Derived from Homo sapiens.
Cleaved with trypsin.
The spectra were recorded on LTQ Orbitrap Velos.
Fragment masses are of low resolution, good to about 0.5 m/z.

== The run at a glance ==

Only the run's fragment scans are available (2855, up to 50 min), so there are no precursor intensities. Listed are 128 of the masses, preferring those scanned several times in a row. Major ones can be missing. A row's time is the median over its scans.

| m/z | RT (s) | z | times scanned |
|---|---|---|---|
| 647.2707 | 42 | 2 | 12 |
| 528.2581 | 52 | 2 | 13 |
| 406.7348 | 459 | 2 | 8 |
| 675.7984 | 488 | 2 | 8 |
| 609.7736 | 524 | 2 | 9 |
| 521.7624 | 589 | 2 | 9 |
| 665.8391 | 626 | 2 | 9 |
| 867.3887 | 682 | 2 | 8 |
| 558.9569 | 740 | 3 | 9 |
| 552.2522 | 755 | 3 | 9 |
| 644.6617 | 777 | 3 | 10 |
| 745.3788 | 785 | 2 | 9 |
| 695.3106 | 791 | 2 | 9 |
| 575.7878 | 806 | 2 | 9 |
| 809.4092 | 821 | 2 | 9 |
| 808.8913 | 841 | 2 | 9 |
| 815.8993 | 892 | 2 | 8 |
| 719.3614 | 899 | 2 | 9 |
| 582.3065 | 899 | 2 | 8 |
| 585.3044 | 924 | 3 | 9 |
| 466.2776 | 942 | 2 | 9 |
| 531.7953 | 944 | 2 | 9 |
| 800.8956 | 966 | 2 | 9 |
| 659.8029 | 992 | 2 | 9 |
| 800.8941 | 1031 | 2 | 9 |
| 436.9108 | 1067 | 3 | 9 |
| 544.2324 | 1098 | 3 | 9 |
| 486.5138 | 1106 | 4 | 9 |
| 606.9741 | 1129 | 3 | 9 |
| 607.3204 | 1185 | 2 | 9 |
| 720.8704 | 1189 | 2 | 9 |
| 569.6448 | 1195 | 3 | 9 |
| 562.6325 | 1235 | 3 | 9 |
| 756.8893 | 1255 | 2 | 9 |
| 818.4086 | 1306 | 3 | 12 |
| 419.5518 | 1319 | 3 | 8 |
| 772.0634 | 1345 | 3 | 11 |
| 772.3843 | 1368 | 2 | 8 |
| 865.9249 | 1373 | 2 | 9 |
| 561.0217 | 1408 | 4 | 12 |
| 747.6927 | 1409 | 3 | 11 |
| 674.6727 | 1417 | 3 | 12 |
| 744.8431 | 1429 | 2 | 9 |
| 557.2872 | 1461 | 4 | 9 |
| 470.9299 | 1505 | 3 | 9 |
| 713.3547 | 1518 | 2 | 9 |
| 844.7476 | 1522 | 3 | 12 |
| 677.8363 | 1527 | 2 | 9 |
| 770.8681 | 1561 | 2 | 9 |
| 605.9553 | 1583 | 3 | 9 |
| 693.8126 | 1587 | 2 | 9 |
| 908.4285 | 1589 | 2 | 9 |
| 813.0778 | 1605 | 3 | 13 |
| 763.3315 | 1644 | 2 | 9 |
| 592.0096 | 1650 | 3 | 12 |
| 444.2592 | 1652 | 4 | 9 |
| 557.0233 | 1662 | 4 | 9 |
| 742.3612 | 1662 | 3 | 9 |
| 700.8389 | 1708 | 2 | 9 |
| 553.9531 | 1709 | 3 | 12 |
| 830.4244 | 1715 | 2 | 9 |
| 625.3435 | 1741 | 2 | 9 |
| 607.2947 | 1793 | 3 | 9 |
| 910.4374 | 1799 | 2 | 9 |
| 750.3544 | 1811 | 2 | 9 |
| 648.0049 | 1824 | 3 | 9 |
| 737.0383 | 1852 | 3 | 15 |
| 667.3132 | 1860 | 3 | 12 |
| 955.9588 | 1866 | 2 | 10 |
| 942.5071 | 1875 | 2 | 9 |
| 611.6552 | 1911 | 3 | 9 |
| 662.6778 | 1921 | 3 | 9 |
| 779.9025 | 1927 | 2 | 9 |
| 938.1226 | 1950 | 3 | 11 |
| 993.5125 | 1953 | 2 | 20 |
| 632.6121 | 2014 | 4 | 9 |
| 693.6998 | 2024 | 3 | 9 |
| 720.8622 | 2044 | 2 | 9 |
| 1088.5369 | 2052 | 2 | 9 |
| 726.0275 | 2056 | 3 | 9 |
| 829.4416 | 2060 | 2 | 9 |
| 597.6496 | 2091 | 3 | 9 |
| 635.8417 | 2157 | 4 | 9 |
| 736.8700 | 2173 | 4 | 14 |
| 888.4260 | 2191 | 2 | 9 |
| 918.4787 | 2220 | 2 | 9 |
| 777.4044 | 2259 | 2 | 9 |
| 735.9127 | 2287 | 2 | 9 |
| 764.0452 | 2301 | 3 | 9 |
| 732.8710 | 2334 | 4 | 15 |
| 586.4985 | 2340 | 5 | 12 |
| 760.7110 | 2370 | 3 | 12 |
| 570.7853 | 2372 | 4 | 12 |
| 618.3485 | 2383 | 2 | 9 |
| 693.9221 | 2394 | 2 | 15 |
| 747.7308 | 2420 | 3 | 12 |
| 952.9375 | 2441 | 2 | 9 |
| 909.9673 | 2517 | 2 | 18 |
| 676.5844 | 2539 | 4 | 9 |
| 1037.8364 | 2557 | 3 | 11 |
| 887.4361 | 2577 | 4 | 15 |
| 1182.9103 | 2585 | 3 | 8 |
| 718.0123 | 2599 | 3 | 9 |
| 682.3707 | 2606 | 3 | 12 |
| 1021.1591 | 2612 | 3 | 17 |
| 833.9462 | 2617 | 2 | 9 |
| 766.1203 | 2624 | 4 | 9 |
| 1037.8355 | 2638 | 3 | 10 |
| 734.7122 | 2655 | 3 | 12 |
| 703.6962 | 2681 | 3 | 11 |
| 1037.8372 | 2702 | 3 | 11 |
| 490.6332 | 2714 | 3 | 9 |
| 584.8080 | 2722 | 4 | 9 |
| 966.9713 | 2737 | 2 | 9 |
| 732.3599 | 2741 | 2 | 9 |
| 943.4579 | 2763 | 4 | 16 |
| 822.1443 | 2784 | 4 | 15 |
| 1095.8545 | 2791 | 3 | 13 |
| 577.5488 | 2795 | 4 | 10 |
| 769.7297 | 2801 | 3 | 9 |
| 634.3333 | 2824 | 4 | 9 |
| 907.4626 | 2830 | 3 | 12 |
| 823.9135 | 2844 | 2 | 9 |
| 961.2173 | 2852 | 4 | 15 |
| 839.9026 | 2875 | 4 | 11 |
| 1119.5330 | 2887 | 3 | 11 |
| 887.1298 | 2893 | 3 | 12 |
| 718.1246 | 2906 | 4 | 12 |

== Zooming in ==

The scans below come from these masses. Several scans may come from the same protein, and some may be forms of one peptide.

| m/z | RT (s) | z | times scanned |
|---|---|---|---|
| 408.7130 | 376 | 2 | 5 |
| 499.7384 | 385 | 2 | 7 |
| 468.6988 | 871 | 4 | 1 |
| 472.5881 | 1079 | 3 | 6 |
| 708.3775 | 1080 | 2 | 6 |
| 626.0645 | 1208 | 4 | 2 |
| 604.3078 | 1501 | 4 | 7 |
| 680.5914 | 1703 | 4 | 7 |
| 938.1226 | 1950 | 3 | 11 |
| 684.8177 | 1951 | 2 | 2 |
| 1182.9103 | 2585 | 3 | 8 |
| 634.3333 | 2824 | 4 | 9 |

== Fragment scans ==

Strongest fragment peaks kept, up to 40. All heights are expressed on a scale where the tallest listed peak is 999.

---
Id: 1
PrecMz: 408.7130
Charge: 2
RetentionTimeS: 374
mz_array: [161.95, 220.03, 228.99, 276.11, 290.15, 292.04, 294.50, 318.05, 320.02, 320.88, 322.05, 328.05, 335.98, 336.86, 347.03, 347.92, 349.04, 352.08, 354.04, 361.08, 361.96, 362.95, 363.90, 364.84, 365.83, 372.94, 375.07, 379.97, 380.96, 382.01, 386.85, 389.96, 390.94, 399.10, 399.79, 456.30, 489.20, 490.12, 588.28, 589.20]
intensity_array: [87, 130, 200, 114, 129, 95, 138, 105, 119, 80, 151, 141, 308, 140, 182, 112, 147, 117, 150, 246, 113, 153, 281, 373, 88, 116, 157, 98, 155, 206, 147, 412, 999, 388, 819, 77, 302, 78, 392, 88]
Proposed peptide: LDVQADR
Confidence: high
From: Fibronectin (FN1, P02751)
Marked peaks: 290.15 y2 +DR | 361.08 y3 +A | 489.20 y4 +Q | 588.28 y5 +V | 352.08 y6^2 +D | 228.99 b2 +LD | 328.05 b3 +V | 456.30 b4 +Q | 399.79 parent-H2O^2 | 490.12 y4 M+1 | 589.20 y5 M+1

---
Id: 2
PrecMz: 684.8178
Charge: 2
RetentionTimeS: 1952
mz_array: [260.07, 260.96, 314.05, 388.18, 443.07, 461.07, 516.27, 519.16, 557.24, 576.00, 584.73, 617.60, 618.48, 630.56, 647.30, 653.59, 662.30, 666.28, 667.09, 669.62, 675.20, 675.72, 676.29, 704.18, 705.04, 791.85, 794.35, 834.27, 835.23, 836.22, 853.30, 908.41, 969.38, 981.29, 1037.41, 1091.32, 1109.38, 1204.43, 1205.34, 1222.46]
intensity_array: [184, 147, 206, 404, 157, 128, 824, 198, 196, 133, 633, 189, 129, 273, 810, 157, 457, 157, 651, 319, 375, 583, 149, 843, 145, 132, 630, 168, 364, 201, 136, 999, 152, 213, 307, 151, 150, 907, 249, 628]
Proposed peptide: EAMENFMQQLK
Confidence: high
From: C4b-binding protein beta chain (C4BPB, P20851)
Marked peaks: 260.07 y2 +LK | 388.18 y3 +Q | 516.27 y4 +Q | 647.30 y5 +M | 794.35 y6 +F | 908.41 y7 +N | 1037.41 y8 +E | 519.16 y8^2 | 584.73 y9^2 +M | 461.07 b4 | 853.30 b7 +NFM | 981.29 b8 +Q | 1109.38 b9 +Q | 1222.46 b10 +L | 314.05 b3-H2O | 443.07 b4-H2O | 704.18 b6-H2O | 835.23 b7-H2O | 1091.32 b9-H2O | 1204.43 b10-H2O | 675.72 parent-H2O^2 | 705.04 b6-H2O M+1 | 1205.34 b10-H2O M+1

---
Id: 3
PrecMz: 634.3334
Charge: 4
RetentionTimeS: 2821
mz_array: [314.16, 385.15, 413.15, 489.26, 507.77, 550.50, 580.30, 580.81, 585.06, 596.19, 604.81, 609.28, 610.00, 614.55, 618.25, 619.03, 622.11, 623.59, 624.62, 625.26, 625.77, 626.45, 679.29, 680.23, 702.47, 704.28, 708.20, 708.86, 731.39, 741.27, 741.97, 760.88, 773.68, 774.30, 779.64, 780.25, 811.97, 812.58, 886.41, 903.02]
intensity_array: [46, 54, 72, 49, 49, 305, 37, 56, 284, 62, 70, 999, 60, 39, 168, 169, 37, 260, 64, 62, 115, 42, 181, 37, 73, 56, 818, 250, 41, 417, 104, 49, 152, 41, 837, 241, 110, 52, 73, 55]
Proposed peptide: IGDALCRITALVFYINTYAGVNF
Confidence: low
From: G-protein coupled receptor 183 (GPR183, P32249), if the peptide is right
Marked peaks: 489.26 y5-H2O

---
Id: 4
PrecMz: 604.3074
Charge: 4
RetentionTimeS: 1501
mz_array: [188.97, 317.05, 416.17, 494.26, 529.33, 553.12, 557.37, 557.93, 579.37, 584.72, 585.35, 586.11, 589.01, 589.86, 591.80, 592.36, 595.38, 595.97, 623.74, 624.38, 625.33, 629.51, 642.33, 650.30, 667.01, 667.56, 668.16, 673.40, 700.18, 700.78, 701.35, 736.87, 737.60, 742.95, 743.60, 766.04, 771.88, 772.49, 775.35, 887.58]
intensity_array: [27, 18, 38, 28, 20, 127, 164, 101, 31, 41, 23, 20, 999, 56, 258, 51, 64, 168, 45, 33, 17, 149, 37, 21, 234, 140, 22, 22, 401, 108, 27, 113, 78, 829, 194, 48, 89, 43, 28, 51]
Proposed peptide: TSQVLLPSKDVMQGTDEHVVCK
Confidence: high
From: Immunoglobulin heavy constant mu (IGHM, P01871)
Marked peaks: 585.35 y5 | 494.26 y9^2 | 673.40 y12^2 +VMQ | 591.80 y16^3 | 629.51 y17^3 +L | 667.01 y18^3 +L | 700.18 y19^3 +V | 771.88 y21^3 +SQ | 188.97 b2 +TS | 317.05 b3 +Q | 416.17 b4 +V | 529.33 b5 +L | 642.33 b6 +L | 736.87 y20-H2O^3 | 742.95 b14^2 or y20^3

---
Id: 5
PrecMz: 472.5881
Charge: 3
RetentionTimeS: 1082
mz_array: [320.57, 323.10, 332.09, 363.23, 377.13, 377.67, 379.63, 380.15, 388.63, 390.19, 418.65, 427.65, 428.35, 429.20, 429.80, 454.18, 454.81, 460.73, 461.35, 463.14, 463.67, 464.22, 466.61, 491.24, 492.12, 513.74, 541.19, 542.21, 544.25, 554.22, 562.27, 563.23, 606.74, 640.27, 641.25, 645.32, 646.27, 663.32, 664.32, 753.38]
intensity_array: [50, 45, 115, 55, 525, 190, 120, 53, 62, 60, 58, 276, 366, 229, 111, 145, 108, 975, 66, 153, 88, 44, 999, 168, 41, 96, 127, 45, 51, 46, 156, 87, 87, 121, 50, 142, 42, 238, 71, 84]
Proposed peptide: DRGPDVLTATVSGK
Confidence: high
From: Inter-alpha-trypsin inhibitor heavy chain H4 (ITIH4, Q14624)
Marked peaks: 390.19 y4 | 491.24 y5 +T | 562.27 y6 +A | 663.32 y7 +T | 332.09 y7^2 | 388.63 y8^2 +L | 541.19 b5 | 640.27 b6 +V | 320.57 b6^2 | 753.38 b7 +L | 377.13 b7^2 | 427.65 b8^2 +T | 463.14 b9^2 +A | 513.74 b10^2 +T | 606.74 b12^2 +VS | 645.32 y7-H2O | 323.10 y7-H2O^2 | 418.65 b8-H2O^2 | 454.18 b9-H2O^2 | 554.22 b11-H2O^2 | 466.61 parent-H2O^3 | 492.12 y5 M+1 | 542.21 b5 M+1 | 641.25 b6 M+1 | 664.32 y7 M+1

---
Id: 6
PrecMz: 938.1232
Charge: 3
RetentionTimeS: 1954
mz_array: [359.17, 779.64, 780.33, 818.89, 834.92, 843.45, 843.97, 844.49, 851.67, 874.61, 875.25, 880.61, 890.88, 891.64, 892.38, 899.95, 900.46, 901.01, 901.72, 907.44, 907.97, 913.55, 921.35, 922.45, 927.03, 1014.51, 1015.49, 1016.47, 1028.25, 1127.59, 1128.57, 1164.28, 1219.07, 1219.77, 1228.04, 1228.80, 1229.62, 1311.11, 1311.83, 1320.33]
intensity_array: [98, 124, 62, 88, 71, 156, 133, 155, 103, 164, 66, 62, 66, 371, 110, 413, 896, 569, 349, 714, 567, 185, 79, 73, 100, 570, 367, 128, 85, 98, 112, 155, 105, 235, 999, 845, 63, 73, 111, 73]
Proposed peptide: TPFVTHPGYDTGNGIQLPGTSGQQPSVG
Confidence: low
From: Fibronectin (FN1, P02751), if the peptide is right
Marked peaks: 359.17 y4 | 1014.51 y11 | 1127.59 y12 +L | 780.33 b7 | 779.64 b15^2 | 899.95 b17^2 +QL | 1228.04 b24^2 | 890.88 b17-H2O^2 | 843.45 b16^2 or y9-NH3 | 1219.07 b24-NH3^2 or b24-H2O^2 | 1015.49 y11 M+1

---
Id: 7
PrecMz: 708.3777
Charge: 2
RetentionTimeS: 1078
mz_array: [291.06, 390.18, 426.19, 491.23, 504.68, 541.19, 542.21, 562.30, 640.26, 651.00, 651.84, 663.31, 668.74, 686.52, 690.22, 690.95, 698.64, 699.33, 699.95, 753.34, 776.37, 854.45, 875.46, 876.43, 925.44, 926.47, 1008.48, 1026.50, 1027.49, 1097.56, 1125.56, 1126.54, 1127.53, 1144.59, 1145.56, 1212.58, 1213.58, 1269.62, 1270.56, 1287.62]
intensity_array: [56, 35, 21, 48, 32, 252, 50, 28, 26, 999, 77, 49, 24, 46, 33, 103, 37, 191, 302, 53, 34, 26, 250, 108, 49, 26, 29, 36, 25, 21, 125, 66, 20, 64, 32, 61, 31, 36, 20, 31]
The same neutral mass as scan 5, in a different charge state and at about the same time. Recurring here: that scan's b5, b6, b7, y4, y5, y6 and y7.
Proposed peptide: DRGPDVLTATVSGK
Confidence: high
From: Inter-alpha-trypsin inhibitor heavy chain H4 (ITIH4, Q14624)
Marked peaks: 291.06 y3 +SGK | 390.18 y4 +V | 491.23 y5 +T | 562.30 y6 +A | 663.31 y7 +T | 776.37 y8 +L | 875.46 y9 +V | 1144.59 y12 +GPD | 651.00 y13^2 +R | 426.19 b4 | 541.19 b5 +D | 640.26 b6 +V | 753.34 b7 +L | 854.45 b8 +T | 925.44 b9 +A | 1026.50 b10 +T | 1125.56 b11 +V | 1212.58 b12 +S | 1269.62 b13 +G | 1008.48 b10-H2O | 1097.56 a11 | 699.33 parent-H2O^2 | 542.21 b5 M+1 | 876.43 y9 M+1 | 926.47 b9 M+1 | 1027.49 b10 M+1 | 1145.56 y12 M+1 | 1213.58 b12 M+1 | 1270.56 b13 M+1

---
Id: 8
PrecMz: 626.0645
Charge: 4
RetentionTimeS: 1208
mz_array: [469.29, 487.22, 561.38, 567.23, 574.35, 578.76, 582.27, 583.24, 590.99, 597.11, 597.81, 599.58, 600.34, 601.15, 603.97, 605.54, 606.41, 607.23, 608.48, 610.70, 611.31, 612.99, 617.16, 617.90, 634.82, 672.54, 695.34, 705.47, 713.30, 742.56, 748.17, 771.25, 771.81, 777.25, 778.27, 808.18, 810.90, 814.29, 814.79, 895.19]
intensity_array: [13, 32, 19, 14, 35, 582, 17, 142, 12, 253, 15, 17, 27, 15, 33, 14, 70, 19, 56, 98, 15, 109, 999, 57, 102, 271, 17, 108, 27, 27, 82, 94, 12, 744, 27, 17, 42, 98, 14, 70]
Proposed peptide: ATSQVLLPSKDVM(+15.99)QGTDEHVVCK
Confidence: fairly high
From: Immunoglobulin heavy constant mu (IGHM, P01871)
Marked peaks: 895.19 y16^2 | 597.11 y16^3 | 634.82 y17^3 +L | 705.47 y19^3 +VL | 748.17 y20^3 +Q | 777.25 y21^3 +S | 810.90 y22^3 +T | 487.22 b5 | 600.34 b6 +L | 713.30 b7 +L | 583.24 b6-NH3 | 672.54 y18^3 or y12-H2O^2

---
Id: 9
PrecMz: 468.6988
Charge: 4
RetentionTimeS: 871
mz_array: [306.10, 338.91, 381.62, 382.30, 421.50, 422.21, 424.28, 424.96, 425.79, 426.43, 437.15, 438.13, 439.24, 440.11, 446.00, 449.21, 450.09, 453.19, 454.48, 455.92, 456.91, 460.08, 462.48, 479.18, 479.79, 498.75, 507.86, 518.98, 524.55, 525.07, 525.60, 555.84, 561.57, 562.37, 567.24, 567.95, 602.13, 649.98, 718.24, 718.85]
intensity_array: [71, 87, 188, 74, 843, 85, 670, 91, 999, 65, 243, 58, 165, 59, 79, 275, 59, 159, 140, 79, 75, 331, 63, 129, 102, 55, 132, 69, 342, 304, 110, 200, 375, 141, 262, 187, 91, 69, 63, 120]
Proposed peptide: GDQWDKQHDMGHMMR
Confidence: high
From: Fibronectin (FN1, P02751)
Marked peaks: 306.10 y2 +MR | 437.15 y3 +M | 439.24 y7^2 | 507.86 y8^2 +H | 338.91 y8^3 | 424.28 y10^3 +KQ | 524.55 y12^3 +WD | 602.13 b5 | 555.84 b9^2 | 649.98 b11^2 +MG | 718.24 b12^2 +H | 381.62 y6^2 or y9^3 | 438.13 y3 M+1

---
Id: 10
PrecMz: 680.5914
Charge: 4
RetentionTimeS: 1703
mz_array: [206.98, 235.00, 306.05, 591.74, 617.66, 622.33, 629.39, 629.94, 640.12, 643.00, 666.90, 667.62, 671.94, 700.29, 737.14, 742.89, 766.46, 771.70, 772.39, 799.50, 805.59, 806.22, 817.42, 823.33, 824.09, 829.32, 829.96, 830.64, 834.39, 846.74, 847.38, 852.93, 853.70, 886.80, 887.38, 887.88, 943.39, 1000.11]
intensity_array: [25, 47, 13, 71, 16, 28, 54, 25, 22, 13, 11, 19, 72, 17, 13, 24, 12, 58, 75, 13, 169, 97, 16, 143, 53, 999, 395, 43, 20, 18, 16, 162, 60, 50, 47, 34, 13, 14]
Relative to scan 4, the neutral mass is about 305.14 Da heavier. The peaks in common include scan 4's y16^3 and y17^3. Shifted by that mass: that scan's b3 to 622.33 (b6 here), b5 to 834.39 (b8 here).
Proposed peptide: YAATSQVLLPSKDVMQGTDEHVVCK
Confidence: high
From: Immunoglobulin heavy constant mu (IGHM, P01871)
Marked peaks: 829.32 y7 | 591.74 y16^3 | 629.39 y17^3 +L | 742.89 y20^3 +QVL | 805.59 y22^3 +TS | 852.93 y24^3 +AA | 235.00 b2 +YA | 622.33 b6 | 834.39 b8 +VL | 823.33 y23-H2O^3 | 206.98 a2 | 806.22 a8

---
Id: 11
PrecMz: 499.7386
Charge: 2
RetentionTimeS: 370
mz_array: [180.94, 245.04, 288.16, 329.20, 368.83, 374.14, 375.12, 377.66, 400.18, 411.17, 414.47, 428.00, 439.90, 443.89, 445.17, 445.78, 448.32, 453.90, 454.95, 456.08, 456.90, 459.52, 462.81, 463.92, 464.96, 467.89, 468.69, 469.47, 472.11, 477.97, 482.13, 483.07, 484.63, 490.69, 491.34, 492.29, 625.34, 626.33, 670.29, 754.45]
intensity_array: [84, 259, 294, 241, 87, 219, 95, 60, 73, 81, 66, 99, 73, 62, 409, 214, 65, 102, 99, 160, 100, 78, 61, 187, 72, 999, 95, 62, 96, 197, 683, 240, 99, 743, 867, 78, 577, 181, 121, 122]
Proposed peptide: M(+15.99)PEPQAPGR
Confidence: fairly high
From: Immunoglobulin heavy constant mu (IGHM, P01871) (or a close relative)
Marked peaks: 329.20 y3 +PGR | 400.18 y4 +A | 625.34 y6 +PQ | 754.45 y7 +E | 377.66 y7^2 | 245.04 b2 +M(+15.99)P | 374.14 b3 +E | 670.29 b6 +PQA | 490.69 parent-H2O^2 | 626.33 y6 M+1

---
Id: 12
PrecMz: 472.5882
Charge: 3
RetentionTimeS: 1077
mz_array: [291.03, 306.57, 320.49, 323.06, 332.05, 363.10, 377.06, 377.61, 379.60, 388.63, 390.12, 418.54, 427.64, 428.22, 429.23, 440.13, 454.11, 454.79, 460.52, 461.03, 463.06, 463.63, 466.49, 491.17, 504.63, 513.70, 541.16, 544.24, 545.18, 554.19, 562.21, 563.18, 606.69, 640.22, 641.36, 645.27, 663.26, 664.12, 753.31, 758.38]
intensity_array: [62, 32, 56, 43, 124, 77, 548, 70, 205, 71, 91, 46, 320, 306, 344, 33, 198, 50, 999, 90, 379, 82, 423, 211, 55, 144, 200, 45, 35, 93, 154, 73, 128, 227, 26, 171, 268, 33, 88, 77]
The same precursor as scan 5 and at about the same time. Shared peaks include scan 5's b10^2, b12^2, y4, y5, y6, y7, y7^2 and y8^2.
Proposed peptide: DRGPDVLTATVSGK
Confidence: high
From: Inter-alpha-trypsin inhibitor heavy chain H4 (ITIH4, Q14624)
Marked peaks: 291.03 y3 +SGK | 390.12 y4 +V | 491.17 y5 +T | 562.21 y6 +A | 663.26 y7 +T | 332.05 y7^2 | 388.63 y8^2 +L | 541.16 b5 | 640.22 b6 +V | 753.31 b7 +L | 377.06 b7^2 | 427.64 b8^2 +T | 463.06 b9^2 +A | 513.70 b10^2 +T | 606.69 b12^2 +VS | 645.27 y7-H2O | 323.06 y7-H2O^2 | 758.38 y8-H2O | 379.60 y8-H2O^2 | 454.11 b9-H2O^2 | 504.63 b10-H2O^2 | 554.19 b11-H2O^2 | 466.49 parent-H2O^3 | 641.36 b6 M+1 | 664.12 y7 M+1

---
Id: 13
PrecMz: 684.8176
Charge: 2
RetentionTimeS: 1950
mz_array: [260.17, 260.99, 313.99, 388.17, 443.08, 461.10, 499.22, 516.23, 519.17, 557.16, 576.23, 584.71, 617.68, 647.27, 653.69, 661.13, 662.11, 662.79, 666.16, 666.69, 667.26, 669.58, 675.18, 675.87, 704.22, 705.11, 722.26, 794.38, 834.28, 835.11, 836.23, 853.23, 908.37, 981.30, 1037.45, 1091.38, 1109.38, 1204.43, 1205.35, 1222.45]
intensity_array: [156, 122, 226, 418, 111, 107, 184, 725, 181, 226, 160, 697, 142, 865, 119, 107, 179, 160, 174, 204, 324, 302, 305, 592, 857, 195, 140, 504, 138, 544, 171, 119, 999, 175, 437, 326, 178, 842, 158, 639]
Same precursor as scan 2 and at about the same time. Recurring here: that scan's y3, y4, y5, y6, y7, y8, y8^2 and y9^2.
Proposed peptide: EAMENFMQQLK
Confidence: high
From: C4b-binding protein beta chain (C4BPB, P20851)
Marked peaks: 260.17 y2 +LK | 388.17 y3 +Q | 516.23 y4 +Q | 647.27 y5 +M | 794.38 y6 +F | 908.37 y7 +N | 1037.45 y8 +E | 519.17 y8^2 | 584.71 y9^2 +M | 461.10 b4 | 722.26 b6 +NF | 853.23 b7 +M | 981.30 b8 +Q | 1109.38 b9 +Q | 1222.45 b10 +L | 499.22 y4-NH3 | 313.99 b3-H2O | 443.08 b4-H2O | 557.16 b5-H2O | 704.22 b6-H2O | 1091.38 b9-H2O | 1204.43 b10-H2O | 675.87 parent-H2O^2 | 705.11 b6-H2O M+1 | 1205.35 b10-H2O M+1

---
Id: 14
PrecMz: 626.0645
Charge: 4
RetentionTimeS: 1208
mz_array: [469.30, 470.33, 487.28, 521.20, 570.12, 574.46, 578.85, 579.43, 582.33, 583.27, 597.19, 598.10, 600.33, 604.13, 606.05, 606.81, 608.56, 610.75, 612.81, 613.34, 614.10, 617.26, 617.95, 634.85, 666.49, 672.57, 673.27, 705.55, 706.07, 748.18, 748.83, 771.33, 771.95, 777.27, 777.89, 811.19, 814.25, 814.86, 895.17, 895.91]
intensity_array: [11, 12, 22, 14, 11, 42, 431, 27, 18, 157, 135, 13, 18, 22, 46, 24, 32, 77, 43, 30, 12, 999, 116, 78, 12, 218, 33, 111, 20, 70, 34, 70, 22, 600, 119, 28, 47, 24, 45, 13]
Same precursor as scan 8 and at about the same time. Recurring here: that scan's b5, y16^3, y19^3 and y21^3.
Proposed peptide: ATSQVLLPSKDVM(+15.99)QGTDEHVVCK
Confidence: medium
Next best: ATSQVLLP(+15.99)SKDVMQGTDEHVVCK - very low
From: Immunoglobulin heavy constant mu (IGHM, P01871), if the peptide is right
Marked peaks (first sequence): 597.19 y16^3 | 705.55 y19^3 +VLL | 777.27 y21^3 +SQ | 487.28 b5 | 583.27 b6-NH3 | 672.57 y18^3 or y12-H2O^2 | 777.89 b15-NH3^2 or b15-H2O^2

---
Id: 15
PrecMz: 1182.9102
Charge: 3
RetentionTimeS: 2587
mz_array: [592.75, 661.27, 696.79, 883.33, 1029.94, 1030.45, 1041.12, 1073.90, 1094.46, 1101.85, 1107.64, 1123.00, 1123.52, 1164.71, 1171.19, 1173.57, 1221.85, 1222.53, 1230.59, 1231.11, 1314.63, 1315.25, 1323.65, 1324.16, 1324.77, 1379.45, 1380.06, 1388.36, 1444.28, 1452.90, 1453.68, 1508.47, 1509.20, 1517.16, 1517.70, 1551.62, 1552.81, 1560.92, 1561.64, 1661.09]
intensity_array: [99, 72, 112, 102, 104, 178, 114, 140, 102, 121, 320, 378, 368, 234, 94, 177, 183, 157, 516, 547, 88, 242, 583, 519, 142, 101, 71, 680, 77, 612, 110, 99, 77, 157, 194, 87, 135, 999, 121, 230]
Proposed peptide: ILTVSEEEWNTGETYTCVVAHEALPNRVTER
Confidence: high
From: Immunoglobulin heavy constant mu (IGHM, P01871)
Marked peaks: 661.27 y11^2 | 696.79 y12^2 +A | 1030.45 y18^2 | 1094.46 y19^2 +E | 1123.00 y20^2 +G | 1230.59 y22^2 +NT | 1323.65 y23^2 +W | 1388.36 y24^2 +E | 1452.90 y25^2 +E | 1517.70 y26^2 +E | 1560.92 y27^2 +S | 1041.12 y27^3 | 1073.90 y28^3 +V | 1661.09 y29^2 +T | 1107.64 y29^3 | 1164.71 y21-H2O^2 | 1221.85 y22-H2O^2 | 1314.63 y23-H2O^2 | 1380.06 y24-NH3^2 | 1508.47 y26-H2O^2

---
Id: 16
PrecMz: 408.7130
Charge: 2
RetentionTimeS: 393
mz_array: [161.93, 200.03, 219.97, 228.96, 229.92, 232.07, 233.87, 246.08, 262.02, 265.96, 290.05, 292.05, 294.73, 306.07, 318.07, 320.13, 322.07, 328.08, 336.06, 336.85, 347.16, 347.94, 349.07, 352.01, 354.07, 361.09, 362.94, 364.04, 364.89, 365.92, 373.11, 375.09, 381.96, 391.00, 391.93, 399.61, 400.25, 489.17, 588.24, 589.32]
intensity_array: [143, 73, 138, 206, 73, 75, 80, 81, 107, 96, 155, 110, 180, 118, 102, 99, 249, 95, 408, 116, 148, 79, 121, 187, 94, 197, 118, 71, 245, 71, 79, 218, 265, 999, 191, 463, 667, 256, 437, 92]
The same precursor as scan 1 and at about the same time. Shared peaks include scan 1's b2, b3, y2, y3, y4 and y5.
Proposed peptide: LDVQADR
Confidence: high
From: Fibronectin (FN1, P02751)
Marked peaks: 290.05 y2 +DR | 361.09 y3 +A | 489.17 y4 +Q | 588.24 y5 +V | 294.73 y5^2 | 228.96 b2 +LD | 328.08 b3 +V | 399.61 parent-H2O^2 | 589.32 y5 M+1

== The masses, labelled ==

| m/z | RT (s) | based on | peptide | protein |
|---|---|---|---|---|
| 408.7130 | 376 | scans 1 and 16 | LDVQADR | FN1 |
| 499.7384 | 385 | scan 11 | M(+15.99)PEPQAPGR | IGHM (or a close relative) |
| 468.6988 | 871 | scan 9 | GDQWDKQHDMGHMMR | FN1 |
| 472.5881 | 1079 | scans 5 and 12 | DRGPDVLTATVSGK | ITIH4 |
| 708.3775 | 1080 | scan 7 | DRGPDVLTATVSGK | ITIH4 |
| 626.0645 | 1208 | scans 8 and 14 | ATSQVLLPSKDVM(+15.99)QGTDEHVVCK | IGHM |
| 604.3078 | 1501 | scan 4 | TSQVLLPSKDVMQGTDEHVVCK | IGHM |
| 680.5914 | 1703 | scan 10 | YAATSQVLLPSKDVMQGTDEHVVCK | IGHM |
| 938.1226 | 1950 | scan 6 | TPFVTHPGYDTGNGIQLPGTSGQQPSVG (uncertain) | FN1, if the peptide is right |
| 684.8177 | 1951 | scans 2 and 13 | EAMENFMQQLK | C4BPB |
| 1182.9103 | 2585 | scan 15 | ILTVSEEEWNTGETYTCVVAHEALPNRVTER | IGHM |
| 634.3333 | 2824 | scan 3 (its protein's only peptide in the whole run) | IGDALCRITALVFYINTYAGVNF (only a guess) | GPR183, if the peptide is right (rests on one peptide) |

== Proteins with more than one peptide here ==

- Scans 1, 9 and 16: 2 peptides of Fibronectin (FN1, P02751). These scans cover residues 481-495 and 2466-2472 of its 2477 residues. Scan 6 may belong here too.
- Scans 4, 8, 10, 11 and 15: 5 peptides of Immunoglobulin heavy constant mu (IGHM, P01871). These scans cover residues 65-89, 383-391 and 397-427 of its 474 residues. 1 of the peptides could also come from a close relative. Scan 14 may belong here too.